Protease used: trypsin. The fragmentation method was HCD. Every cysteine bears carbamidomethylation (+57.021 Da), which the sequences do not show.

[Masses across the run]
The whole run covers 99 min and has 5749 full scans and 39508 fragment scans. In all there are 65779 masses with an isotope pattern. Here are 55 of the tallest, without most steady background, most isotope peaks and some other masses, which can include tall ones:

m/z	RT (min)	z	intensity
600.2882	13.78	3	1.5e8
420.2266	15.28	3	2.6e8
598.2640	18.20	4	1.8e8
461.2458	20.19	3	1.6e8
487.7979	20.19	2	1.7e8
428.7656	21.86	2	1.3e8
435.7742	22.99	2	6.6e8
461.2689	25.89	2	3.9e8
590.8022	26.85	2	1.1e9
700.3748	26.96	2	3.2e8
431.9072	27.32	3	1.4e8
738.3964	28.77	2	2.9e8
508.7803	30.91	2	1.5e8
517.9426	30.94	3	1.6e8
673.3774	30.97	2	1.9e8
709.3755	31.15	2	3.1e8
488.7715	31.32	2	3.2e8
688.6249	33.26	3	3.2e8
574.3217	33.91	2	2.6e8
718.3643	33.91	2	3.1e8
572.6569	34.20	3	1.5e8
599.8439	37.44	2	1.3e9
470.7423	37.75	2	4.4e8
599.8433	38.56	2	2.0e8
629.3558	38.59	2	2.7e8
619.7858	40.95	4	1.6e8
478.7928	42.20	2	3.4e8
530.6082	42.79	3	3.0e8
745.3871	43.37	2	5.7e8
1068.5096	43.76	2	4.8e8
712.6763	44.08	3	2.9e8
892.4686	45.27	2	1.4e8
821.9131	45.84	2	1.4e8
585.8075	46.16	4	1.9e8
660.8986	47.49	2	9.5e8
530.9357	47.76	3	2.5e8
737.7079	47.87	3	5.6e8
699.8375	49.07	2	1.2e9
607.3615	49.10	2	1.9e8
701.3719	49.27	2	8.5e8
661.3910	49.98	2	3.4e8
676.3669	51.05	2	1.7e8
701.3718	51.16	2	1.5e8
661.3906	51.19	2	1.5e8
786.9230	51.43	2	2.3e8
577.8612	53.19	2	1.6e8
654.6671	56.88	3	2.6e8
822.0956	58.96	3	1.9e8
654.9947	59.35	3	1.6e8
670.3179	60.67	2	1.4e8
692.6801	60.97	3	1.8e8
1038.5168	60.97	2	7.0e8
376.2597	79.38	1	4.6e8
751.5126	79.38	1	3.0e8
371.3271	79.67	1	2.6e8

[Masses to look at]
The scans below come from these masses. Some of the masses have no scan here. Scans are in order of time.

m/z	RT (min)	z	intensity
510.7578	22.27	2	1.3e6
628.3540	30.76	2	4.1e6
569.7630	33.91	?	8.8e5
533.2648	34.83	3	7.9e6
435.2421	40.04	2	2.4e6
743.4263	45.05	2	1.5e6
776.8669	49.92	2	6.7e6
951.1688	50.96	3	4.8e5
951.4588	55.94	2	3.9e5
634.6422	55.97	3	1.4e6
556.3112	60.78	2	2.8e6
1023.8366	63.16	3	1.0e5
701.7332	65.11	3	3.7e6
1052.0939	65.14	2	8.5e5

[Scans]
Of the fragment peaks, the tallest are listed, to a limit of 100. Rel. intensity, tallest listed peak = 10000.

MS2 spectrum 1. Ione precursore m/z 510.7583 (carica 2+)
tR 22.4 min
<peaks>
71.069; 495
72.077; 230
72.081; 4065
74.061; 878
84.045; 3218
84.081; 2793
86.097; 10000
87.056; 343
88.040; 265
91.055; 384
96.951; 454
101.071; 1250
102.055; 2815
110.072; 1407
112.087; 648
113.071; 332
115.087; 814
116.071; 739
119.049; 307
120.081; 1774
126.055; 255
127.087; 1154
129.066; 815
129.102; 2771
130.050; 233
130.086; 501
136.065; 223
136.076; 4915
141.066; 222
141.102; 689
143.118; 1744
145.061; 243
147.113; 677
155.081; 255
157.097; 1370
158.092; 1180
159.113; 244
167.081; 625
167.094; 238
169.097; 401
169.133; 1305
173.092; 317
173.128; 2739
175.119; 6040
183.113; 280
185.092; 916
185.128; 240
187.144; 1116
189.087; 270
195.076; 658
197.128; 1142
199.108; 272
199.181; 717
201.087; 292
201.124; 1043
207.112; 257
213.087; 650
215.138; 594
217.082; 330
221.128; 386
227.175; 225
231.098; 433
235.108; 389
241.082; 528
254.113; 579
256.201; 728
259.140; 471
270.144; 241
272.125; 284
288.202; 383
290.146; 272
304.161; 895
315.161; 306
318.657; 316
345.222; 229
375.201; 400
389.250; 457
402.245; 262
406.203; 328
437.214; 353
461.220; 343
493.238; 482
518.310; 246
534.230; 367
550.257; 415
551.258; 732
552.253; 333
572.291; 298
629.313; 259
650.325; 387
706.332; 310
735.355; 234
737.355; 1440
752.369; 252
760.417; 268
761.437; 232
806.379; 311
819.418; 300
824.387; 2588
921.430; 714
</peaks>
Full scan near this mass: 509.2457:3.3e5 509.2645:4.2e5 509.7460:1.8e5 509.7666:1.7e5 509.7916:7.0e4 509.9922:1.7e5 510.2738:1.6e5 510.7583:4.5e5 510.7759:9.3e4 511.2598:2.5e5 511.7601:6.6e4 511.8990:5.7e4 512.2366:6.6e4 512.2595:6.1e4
Identified fragments:
  175.119 y1 +R
  290.146 y2 +D
  437.214 y3 +F
  551.258 y4 +N
  650.325 y5 +V
  737.355 y6 +S
  824.387 y7 +S
  921.430 y8 +P
  461.220 y8 2+
  197.128 b2 +VP
  158.092 y1-NH3
  534.230 y4-NH3
  806.379 y7-H2O
  169.133 a2
  254.113 internal PSS-H2O
  272.125 internal PSS
  72.081 V immonium
  87.056 N immonium
  88.040 D immonium
  112.087 R-NH3 immonium
  120.081 F immonium
Peptide call: VPSSVNFDR (confident)

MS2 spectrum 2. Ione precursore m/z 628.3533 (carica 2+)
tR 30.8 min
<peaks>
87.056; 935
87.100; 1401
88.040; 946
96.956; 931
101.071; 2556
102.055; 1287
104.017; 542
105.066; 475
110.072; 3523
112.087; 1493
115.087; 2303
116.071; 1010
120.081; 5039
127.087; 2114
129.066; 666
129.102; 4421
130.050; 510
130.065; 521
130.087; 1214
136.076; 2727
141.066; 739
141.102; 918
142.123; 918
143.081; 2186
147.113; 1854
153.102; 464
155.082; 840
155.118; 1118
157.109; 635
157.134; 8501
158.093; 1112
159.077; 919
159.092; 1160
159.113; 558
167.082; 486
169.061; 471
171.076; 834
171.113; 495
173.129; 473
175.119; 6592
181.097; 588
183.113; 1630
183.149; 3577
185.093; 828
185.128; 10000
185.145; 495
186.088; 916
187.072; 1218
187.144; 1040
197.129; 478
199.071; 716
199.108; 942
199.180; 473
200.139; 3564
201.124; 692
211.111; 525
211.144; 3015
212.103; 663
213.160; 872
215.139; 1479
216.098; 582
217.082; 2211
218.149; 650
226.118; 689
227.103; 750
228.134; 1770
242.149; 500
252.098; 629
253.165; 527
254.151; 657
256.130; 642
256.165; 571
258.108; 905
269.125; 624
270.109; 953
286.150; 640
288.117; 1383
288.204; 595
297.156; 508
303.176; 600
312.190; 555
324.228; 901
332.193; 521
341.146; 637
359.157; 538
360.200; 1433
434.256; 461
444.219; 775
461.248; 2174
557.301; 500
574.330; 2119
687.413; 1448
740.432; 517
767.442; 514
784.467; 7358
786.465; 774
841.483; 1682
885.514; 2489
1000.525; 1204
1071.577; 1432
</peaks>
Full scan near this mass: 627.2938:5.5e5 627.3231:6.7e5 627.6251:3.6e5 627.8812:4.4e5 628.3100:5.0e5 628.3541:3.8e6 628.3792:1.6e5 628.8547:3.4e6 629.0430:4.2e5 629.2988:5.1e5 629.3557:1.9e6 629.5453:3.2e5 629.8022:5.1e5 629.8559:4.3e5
Identified fragments:
  175.119 y1 +R
  303.176 y2 +Q
  360.200 y3 +G
  461.248 y4 +T
  574.330 y5 +L
  687.413 y6 +L
  784.467 y7 +P
  885.514 y8 +T
  1071.577 y10 +AD
  185.128 b2 +LA
  256.165 b3 +A
  157.109 y1-H2O
  158.093 y1-NH3
  286.150 y2-NH3
  444.219 y4-NH3
  557.301 y5-NH3
  767.442 y7-NH3
  434.256 y8-H2O 2+
  157.134 a2
  258.108 internal AAD
  270.109 internal ADT-H2O
  288.117 internal ADT
  312.190 internal TPL
  324.228 internal PLL
  359.157 internal AADT
  88.040 D immonium
  101.071 Q immonium
  112.087 R-NH3 immonium
Peptide call: LAADTPLLTGQR (confident)

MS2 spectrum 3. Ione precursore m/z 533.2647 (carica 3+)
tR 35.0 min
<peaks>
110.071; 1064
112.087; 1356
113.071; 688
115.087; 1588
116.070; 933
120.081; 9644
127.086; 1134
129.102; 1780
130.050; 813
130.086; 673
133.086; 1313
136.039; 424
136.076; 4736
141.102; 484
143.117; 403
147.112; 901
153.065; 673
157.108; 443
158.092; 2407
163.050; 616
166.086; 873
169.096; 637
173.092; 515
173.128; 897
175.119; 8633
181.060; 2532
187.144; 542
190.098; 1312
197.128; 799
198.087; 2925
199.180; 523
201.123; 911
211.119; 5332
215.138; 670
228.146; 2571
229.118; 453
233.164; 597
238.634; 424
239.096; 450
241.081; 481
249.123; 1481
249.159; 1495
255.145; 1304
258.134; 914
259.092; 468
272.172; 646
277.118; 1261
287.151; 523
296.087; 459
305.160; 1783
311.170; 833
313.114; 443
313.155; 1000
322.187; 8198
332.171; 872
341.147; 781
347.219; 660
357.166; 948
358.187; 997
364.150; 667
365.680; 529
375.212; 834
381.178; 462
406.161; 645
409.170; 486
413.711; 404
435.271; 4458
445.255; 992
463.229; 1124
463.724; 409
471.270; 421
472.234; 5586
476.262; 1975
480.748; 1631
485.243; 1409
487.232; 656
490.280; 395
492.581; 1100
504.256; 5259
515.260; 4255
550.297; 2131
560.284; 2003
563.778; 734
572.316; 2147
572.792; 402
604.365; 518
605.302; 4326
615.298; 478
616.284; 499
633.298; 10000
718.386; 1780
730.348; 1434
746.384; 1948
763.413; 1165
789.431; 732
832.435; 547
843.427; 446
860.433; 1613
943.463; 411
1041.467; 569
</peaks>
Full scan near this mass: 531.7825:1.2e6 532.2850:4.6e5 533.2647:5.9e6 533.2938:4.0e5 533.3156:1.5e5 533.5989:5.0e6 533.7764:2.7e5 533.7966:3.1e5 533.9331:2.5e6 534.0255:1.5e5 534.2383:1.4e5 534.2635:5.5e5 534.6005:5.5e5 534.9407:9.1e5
Identified fragments: nothing assigned
Peptide call: no reliable match

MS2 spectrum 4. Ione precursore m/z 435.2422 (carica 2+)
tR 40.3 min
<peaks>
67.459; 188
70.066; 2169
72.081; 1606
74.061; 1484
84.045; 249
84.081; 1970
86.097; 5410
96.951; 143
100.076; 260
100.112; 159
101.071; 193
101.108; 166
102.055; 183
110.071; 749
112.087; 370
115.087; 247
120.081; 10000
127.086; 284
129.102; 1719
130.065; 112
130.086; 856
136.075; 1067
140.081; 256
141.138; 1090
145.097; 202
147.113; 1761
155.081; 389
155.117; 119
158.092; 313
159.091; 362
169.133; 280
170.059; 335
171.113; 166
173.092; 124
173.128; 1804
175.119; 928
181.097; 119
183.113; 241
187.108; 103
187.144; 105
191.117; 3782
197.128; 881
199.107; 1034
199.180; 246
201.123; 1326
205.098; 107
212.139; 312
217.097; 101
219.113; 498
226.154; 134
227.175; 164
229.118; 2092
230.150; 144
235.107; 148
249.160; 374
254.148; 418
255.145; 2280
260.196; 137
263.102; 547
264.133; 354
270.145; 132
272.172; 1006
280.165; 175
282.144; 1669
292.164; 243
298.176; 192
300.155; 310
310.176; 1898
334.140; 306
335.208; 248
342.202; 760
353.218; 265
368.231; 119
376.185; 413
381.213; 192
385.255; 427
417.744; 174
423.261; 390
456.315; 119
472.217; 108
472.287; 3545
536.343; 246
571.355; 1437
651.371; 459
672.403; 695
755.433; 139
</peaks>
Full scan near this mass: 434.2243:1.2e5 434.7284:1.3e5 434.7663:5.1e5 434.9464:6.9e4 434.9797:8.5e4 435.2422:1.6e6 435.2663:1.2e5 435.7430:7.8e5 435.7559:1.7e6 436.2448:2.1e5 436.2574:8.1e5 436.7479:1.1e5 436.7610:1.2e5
Identified fragments:
  147.113 y1 +K
  310.176 y2 +Y
  423.261 y3 +L
  536.343 y4 +L
  651.371 y5 +D
  219.113 b2 +AF
  334.140 b3 +D
  129.102 y1-H2O
  130.086 y1-NH3
  292.164 y2-H2O
  191.117 a2
  342.202 internal DLL
  376.185 internal FDL
  84.081 K-NH3 immonium
  86.097 L/I immonium
  101.108 K immonium
  120.081 F immonium
  136.075 Y immonium
Peptide call: AFDLLYK (probable)

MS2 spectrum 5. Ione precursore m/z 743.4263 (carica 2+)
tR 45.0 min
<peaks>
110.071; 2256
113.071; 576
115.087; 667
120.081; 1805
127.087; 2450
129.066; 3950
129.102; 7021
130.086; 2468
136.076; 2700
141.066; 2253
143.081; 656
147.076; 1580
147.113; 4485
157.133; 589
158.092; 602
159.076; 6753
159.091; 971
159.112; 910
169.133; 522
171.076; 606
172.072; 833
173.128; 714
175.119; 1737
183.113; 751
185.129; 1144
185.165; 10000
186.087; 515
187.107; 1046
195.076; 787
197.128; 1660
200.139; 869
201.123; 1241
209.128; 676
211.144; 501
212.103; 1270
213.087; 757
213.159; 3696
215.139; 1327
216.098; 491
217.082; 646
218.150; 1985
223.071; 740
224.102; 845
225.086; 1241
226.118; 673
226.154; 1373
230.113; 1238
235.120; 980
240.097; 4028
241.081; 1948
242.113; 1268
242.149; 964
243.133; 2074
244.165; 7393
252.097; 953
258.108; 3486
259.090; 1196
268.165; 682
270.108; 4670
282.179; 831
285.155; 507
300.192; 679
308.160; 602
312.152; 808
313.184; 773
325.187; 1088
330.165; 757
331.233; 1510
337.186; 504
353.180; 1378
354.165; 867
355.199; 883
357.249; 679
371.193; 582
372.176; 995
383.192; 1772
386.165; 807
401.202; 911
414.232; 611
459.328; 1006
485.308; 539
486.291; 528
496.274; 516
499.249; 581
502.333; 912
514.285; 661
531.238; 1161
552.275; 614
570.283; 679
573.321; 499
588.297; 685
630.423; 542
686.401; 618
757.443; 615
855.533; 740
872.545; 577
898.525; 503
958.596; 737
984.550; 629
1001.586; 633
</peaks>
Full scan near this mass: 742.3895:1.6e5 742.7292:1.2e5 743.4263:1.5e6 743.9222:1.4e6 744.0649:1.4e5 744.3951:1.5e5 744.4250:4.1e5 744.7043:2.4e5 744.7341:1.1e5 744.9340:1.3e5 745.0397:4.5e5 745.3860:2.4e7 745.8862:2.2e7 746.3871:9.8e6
Identified fragments:
  147.113 y1 +K
  244.165 y2 +P
  357.249 y3 +I
  486.291 y4 +E
  573.321 y5 +S
  686.401 y6 +L
  757.443 y7 +A
  213.159 b2 +IV
  300.192 b3 +S
  129.102 y1-H2O
  130.086 y1-NH3
  226.154 y2-H2O
  282.179 b3-H2O
  185.165 a2
  212.103 internal TGA-H2O
  230.113 internal TGA
  242.149 internal GAL
  312.152 internal LSE-H2O
  313.184 internal GALA
  330.165 internal LSE
  401.202 internal ALSE
Peptide call: IVSSTGALALSEIPK (probable)

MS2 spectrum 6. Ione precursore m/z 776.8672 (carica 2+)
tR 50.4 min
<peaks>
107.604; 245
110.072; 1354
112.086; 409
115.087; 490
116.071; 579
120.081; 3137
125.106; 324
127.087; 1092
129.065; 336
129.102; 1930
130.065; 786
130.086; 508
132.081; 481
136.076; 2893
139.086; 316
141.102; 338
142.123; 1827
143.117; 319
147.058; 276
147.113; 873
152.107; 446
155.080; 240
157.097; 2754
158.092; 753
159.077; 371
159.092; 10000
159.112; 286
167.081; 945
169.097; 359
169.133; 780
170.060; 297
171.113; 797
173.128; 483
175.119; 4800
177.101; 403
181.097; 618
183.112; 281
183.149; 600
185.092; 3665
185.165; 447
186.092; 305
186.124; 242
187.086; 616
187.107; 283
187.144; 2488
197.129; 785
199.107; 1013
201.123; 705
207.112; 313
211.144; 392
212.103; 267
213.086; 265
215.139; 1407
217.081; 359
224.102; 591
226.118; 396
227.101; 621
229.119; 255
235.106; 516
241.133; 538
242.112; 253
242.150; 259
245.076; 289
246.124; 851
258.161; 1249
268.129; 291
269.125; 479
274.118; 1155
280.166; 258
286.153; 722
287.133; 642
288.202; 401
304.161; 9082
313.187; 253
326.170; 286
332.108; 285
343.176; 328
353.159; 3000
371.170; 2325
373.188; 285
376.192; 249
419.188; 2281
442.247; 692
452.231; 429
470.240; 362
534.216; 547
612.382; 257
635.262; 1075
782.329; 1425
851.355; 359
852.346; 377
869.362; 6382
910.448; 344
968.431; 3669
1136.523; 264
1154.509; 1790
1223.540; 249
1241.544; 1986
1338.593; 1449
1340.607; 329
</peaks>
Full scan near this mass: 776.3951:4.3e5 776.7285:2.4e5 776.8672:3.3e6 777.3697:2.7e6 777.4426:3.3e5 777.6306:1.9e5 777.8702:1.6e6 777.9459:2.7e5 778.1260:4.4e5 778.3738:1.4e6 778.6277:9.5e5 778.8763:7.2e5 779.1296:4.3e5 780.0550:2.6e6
Identified fragments:
  175.119 y1 +R
  304.161 y2 +E
  419.188 y3 +D
  534.216 y4 +D
  635.262 y5 +T
  782.329 y6 +F
  869.362 y7 +S
  968.431 y8 +V
  1154.509 y9 +W
  1241.544 y10 +S
  1338.593 y11 +P
  215.139 b2 +IT
  158.092 y1-NH3
  286.153 y2-H2O
  287.133 y2-NH3
  851.355 y7-H2O
  1223.540 y10-H2O
  197.129 b2-H2O
  187.144 a2
  157.097 internal PS-CO
  159.112 internal VS-CO
  167.081 internal PS-H2O
  169.097 internal VS-H2O
  171.113 internal TP-CO
  181.097 internal TP-H2O
  185.092 internal PS
  187.107 internal VS
  199.107 internal TP
  207.112 internal SF-CO
  217.081 internal TD
  235.106 internal SF
  245.076 internal DE
  246.124 internal SW-CO
  274.118 internal SW
  332.108 internal TDD
  353.159 internal PSW-H2O
  371.170 internal PSW
  373.188 internal SWV
  470.240 internal PSWV
  112.086 R-NH3 immonium
  120.081 F immonium
  159.092 W immonium
Peptide call: ITPSWVSFTDDER (confident)

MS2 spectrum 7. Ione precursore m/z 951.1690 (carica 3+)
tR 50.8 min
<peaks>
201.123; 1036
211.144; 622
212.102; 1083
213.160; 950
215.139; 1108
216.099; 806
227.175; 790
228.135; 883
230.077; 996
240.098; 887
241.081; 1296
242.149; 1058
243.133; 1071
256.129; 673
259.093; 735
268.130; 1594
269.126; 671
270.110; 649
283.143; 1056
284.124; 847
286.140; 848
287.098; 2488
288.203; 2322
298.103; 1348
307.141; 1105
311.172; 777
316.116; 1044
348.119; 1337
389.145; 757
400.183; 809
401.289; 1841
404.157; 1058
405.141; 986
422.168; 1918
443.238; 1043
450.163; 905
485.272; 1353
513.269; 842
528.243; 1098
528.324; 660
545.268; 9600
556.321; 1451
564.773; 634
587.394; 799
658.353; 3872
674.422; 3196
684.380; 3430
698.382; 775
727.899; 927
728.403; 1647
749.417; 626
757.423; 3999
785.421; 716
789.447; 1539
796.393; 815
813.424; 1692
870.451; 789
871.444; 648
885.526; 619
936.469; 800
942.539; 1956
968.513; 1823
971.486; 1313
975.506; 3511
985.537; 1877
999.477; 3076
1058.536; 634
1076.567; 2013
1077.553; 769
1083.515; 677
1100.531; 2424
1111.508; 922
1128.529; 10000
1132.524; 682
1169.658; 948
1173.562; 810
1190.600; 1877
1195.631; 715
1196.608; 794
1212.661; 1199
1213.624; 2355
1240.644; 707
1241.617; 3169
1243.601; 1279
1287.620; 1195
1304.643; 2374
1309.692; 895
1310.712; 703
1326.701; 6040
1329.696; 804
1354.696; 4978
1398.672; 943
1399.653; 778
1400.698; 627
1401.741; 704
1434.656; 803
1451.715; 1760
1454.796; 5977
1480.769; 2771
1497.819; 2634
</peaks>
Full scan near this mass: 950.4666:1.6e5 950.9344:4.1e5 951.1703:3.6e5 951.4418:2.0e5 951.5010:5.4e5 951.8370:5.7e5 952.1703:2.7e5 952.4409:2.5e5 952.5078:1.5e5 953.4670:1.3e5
Identified fragments: nothing assigned
Peptide call: none found

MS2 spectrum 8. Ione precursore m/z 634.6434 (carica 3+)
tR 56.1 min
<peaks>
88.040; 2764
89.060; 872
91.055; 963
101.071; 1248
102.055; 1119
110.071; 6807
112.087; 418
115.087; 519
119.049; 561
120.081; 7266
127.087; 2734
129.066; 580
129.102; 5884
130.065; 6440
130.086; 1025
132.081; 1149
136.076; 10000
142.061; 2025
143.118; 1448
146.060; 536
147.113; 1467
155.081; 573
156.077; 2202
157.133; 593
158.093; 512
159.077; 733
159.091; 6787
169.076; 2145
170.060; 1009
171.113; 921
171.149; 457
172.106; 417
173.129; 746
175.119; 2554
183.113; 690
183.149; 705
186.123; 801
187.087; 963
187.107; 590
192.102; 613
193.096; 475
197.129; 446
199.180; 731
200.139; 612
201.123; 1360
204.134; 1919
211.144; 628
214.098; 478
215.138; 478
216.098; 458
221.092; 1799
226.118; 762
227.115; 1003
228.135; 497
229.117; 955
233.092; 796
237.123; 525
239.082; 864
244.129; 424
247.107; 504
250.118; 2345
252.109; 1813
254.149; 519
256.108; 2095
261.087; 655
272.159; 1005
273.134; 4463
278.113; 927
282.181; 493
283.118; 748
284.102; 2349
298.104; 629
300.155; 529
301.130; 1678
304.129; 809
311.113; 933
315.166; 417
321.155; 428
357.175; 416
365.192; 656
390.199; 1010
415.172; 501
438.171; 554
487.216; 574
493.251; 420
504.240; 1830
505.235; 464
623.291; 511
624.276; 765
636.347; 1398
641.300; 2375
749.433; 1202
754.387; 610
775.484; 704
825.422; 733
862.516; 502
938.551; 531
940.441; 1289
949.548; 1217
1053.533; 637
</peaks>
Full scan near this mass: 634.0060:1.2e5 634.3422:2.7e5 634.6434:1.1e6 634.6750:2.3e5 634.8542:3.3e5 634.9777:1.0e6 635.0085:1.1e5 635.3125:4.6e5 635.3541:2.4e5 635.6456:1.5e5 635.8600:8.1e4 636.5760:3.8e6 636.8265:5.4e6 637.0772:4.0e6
Identified fragments:
  147.113 y1 +K
  204.134 y2 +G
  390.199 y4 +GE
  504.240 y5 +N
  641.300 y6 +H
  321.155 y6 2+
  754.387 y7 +I
  825.422 y8 +A
  940.441 y9 +D
  1053.533 y10 +I
  301.130 b2 +NW
  415.172 b3 +N
  129.102 y1-H2O
  130.086 y1-NH3
  186.123 y2-H2O
  187.107 y2-NH3
  315.166 y3-H2O
  187.087 y4-NH3 2+
  487.216 y5-NH3
  623.291 y6-H2O
  624.276 y6-NH3
  283.118 b2-H2O
  284.102 b2-NH3
  273.134 a2
  254.149 internal TGL-H2O
  272.159 internal TGL
  300.155 internal IDA
  365.192 internal IHN
  438.171 internal HNGE
  88.040 D immonium
  102.055 E immonium
  110.071 H immonium
  136.076 Y immonium
  159.091 W immonium
Peptide call: NWNYTGLIDAIHNGEGK (confident)

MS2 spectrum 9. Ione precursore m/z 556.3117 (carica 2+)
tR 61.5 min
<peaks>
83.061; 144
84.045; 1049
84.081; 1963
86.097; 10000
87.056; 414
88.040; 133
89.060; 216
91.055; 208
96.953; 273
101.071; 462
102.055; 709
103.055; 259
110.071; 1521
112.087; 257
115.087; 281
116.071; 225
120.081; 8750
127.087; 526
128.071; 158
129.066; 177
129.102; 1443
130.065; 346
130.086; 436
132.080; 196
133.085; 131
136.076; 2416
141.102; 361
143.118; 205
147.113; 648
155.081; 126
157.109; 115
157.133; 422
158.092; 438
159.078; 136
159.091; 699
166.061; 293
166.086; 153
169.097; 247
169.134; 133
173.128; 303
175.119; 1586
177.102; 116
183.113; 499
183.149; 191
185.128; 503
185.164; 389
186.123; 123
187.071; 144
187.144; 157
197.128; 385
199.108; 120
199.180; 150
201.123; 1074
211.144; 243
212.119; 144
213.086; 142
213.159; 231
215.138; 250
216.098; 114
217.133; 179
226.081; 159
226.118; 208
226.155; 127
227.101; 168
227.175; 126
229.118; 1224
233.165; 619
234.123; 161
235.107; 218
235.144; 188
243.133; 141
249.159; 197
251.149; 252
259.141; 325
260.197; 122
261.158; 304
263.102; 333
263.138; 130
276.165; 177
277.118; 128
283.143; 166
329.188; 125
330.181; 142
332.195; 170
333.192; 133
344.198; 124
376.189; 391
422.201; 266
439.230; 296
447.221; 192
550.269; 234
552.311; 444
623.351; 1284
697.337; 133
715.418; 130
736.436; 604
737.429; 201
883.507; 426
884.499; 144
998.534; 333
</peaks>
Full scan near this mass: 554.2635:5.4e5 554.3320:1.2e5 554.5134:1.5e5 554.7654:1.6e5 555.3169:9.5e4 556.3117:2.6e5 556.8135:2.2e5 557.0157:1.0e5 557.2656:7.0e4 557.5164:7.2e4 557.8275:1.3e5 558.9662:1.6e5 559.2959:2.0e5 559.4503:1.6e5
Identified fragments:
  175.119 y1 +R
  276.165 y2 +T
  439.230 y3 +Y
  552.311 y4 +L
  623.351 y5 +A
  736.436 y6 +L
  883.507 y7 +F
  998.534 y8 +D
  229.118 b2 +ID
  376.189 b3 +F
  157.109 y1-H2O
  158.092 y1-NH3
  259.141 y2-NH3
  422.201 y3-NH3
  201.123 a2
  157.133 internal LA-CO
  185.128 internal LA
  233.165 internal FL-CO
  235.107 internal DF-CO
  261.158 internal FL
  263.102 internal DF
  332.195 internal FLA
  447.221 internal DFLA
  86.097 L/I immonium
  88.040 D immonium
  112.087 R-NH3 immonium
  120.081 F immonium
  136.076 Y immonium
Peptide call: IDFLALYTR (confident)

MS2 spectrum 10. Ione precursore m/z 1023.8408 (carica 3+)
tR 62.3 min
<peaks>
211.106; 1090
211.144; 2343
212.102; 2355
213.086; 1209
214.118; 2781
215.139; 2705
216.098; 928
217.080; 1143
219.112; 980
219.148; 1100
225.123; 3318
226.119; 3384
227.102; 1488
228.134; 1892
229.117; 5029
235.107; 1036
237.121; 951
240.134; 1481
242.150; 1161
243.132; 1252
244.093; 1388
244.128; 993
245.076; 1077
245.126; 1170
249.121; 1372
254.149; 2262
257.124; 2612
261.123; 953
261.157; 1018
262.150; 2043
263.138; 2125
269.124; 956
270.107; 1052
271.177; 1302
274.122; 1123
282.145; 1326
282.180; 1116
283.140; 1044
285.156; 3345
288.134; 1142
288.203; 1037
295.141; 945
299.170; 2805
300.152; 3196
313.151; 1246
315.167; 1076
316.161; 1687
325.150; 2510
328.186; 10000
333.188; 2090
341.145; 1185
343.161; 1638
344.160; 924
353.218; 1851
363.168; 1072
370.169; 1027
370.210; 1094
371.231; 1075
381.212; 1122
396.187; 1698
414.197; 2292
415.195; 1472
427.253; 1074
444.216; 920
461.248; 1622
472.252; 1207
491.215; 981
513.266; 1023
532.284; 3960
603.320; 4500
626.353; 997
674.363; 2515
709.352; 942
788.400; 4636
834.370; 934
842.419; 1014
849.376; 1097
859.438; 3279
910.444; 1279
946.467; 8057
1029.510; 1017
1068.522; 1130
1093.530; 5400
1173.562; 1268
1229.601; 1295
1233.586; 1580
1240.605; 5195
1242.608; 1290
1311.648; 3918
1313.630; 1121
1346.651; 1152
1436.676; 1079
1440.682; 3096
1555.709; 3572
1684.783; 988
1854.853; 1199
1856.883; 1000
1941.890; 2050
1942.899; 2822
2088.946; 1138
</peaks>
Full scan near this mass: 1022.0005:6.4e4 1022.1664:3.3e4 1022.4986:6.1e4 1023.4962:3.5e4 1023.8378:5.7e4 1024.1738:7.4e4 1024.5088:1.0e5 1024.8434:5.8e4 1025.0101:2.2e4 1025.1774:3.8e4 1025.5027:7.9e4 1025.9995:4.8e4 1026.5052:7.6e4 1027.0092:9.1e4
Identified fragments:
  262.150 y2 +SR
  333.188 y3 +A
  461.248 y4 +Q
  532.284 y5 +A
  603.320 y6 +A
  674.363 y7 +A
  788.400 y8 +N
  859.438 y9 +A
  946.467 y10 +S
  1093.530 y11 +F
  1240.605 y12 +F
  1311.648 y13 +A
  1440.682 y14 +E
  1555.709 y15 +D
  842.419 y16 2+ +K
  1854.853 y18 +GN
  1941.890 y19 +S
  2088.946 y20 +F
  1229.601 y24 2+
  328.186 b3 +VVE
  427.253 b4 +V
  245.126 y2-NH3
  316.161 y3-NH3
  444.216 y4-NH3
  1313.630 y26-NH3 2+
  214.118 internal AAA
  257.124 internal ANA
  285.156 internal VNA
  299.170 internal NAL
  325.150 internal EVN-H2O
  343.161 internal EVN
  363.168 internal AFSG
  370.210 internal NALA
  414.197 internal EVNA
  415.195 internal GNKD
  1942.899 y19 iso1
Peptide call: VVEVNALANAFSGNKDEAFFSANAAAQASR (confident)

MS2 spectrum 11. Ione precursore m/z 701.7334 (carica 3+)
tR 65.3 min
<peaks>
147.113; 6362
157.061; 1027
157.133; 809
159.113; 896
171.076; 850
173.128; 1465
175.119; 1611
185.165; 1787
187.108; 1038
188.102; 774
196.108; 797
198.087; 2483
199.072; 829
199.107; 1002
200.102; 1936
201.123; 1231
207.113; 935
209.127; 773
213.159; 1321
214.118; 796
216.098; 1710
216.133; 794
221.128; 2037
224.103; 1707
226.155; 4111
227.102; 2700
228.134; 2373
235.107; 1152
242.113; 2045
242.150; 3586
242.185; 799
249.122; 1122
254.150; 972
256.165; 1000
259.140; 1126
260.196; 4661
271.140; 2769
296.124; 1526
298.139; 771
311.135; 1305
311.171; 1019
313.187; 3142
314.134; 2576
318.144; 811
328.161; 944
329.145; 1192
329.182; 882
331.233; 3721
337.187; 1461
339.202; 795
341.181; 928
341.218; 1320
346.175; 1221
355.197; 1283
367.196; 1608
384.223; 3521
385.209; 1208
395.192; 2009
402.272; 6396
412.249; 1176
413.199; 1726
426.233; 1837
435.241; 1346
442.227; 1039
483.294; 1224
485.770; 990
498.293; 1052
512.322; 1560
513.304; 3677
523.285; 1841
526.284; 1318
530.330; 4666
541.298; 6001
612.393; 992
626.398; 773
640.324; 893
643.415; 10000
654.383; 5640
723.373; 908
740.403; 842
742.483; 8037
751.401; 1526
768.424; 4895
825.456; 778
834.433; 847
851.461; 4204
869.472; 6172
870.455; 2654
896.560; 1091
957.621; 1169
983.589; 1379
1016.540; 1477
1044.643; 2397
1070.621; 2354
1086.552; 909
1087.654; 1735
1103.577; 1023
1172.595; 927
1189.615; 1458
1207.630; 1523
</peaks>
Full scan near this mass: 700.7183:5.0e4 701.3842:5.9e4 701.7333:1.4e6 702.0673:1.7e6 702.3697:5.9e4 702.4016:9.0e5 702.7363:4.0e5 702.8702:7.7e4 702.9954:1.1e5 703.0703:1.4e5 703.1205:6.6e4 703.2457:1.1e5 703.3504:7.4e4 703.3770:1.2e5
Identified fragments:
  147.113 y1 +K
  260.196 y2 +L
  331.233 y3 +A
  402.272 y4 +A
  530.330 y5 +Q
  643.415 y6 +L
  742.483 y7 +V
  1087.654 y10 +SSK(+43.01)
  226.155 b2 +KP
  355.197 b3 +E
  442.227 b4 +S
  541.298 b5 +V
  654.383 b6 +L
  768.424 b7 +N
  869.472 b8 +T
  435.241 b8 2+
  1016.540 b9 +F
  1103.577 b10 +S
  851.461 b15 2+
  242.185 y2-H2O
  513.304 y5-NH3
  896.560 y8-NH3
  983.589 y9-NH3
  1070.621 y10-NH3
  209.127 b2-NH3
  337.187 b3-H2O
  523.285 b5-H2O
  751.401 b7-NH3
  426.233 b8-H2O 2+
  1086.552 b10-NH3
  1172.595 b11-H2O
  159.113 internal SV-CO
  185.165 internal VL-CO
  187.108 internal SV
  188.102 internal NT-CO
  198.087 internal NT-H2O
  199.107 internal PE-CO
  200.102 internal QA
  207.113 internal FS-CO
  213.159 internal VL
  216.098 internal NT
  221.128 internal TF-CO
  227.102 internal PE
  228.134 internal LN
  235.107 internal FS
  242.150 internal LQ
  249.122 internal TF
  256.165 internal AAL
  259.140 internal SK(+43.01)
  271.140 internal QAA
  296.124 internal PES-H2O
  311.171 internal LNT-H2O
  313.187 internal LQA
  314.134 internal PES
  328.161 internal SSK(+43.01)-H2O
  329.182 internal LNT
  341.218 internal VLQ
  346.175 internal SSK(+43.01)
  384.223 internal LQAA
  512.322 internal K(+43.01)VLQ
  526.284 internal PESVL
Peptide call: KPESVLNTFSSK(+43.01)VLQAALK (probable)

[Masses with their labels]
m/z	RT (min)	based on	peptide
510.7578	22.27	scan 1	VPSSVNFDR
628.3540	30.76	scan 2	LAADTPLLTGQR
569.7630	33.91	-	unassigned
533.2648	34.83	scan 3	unassigned
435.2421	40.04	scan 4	AFDLLYK
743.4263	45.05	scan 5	IVSSTGALALSEIPK
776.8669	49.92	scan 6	ITPSWVSFTDDER
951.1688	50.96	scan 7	unassigned
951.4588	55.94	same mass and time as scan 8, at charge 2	NWNYTGLIDAIHNGEGK
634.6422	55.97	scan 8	NWNYTGLIDAIHNGEGK
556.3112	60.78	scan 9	IDFLALYTR
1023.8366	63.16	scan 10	VVEVNALANAFSGNKDEAFFSANAAAQASR
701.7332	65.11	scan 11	KPESVLNTFSSK(+43.01)VLQAALK
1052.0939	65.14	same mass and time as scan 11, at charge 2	KPESVLNTFSSK(+43.01)VLQAALK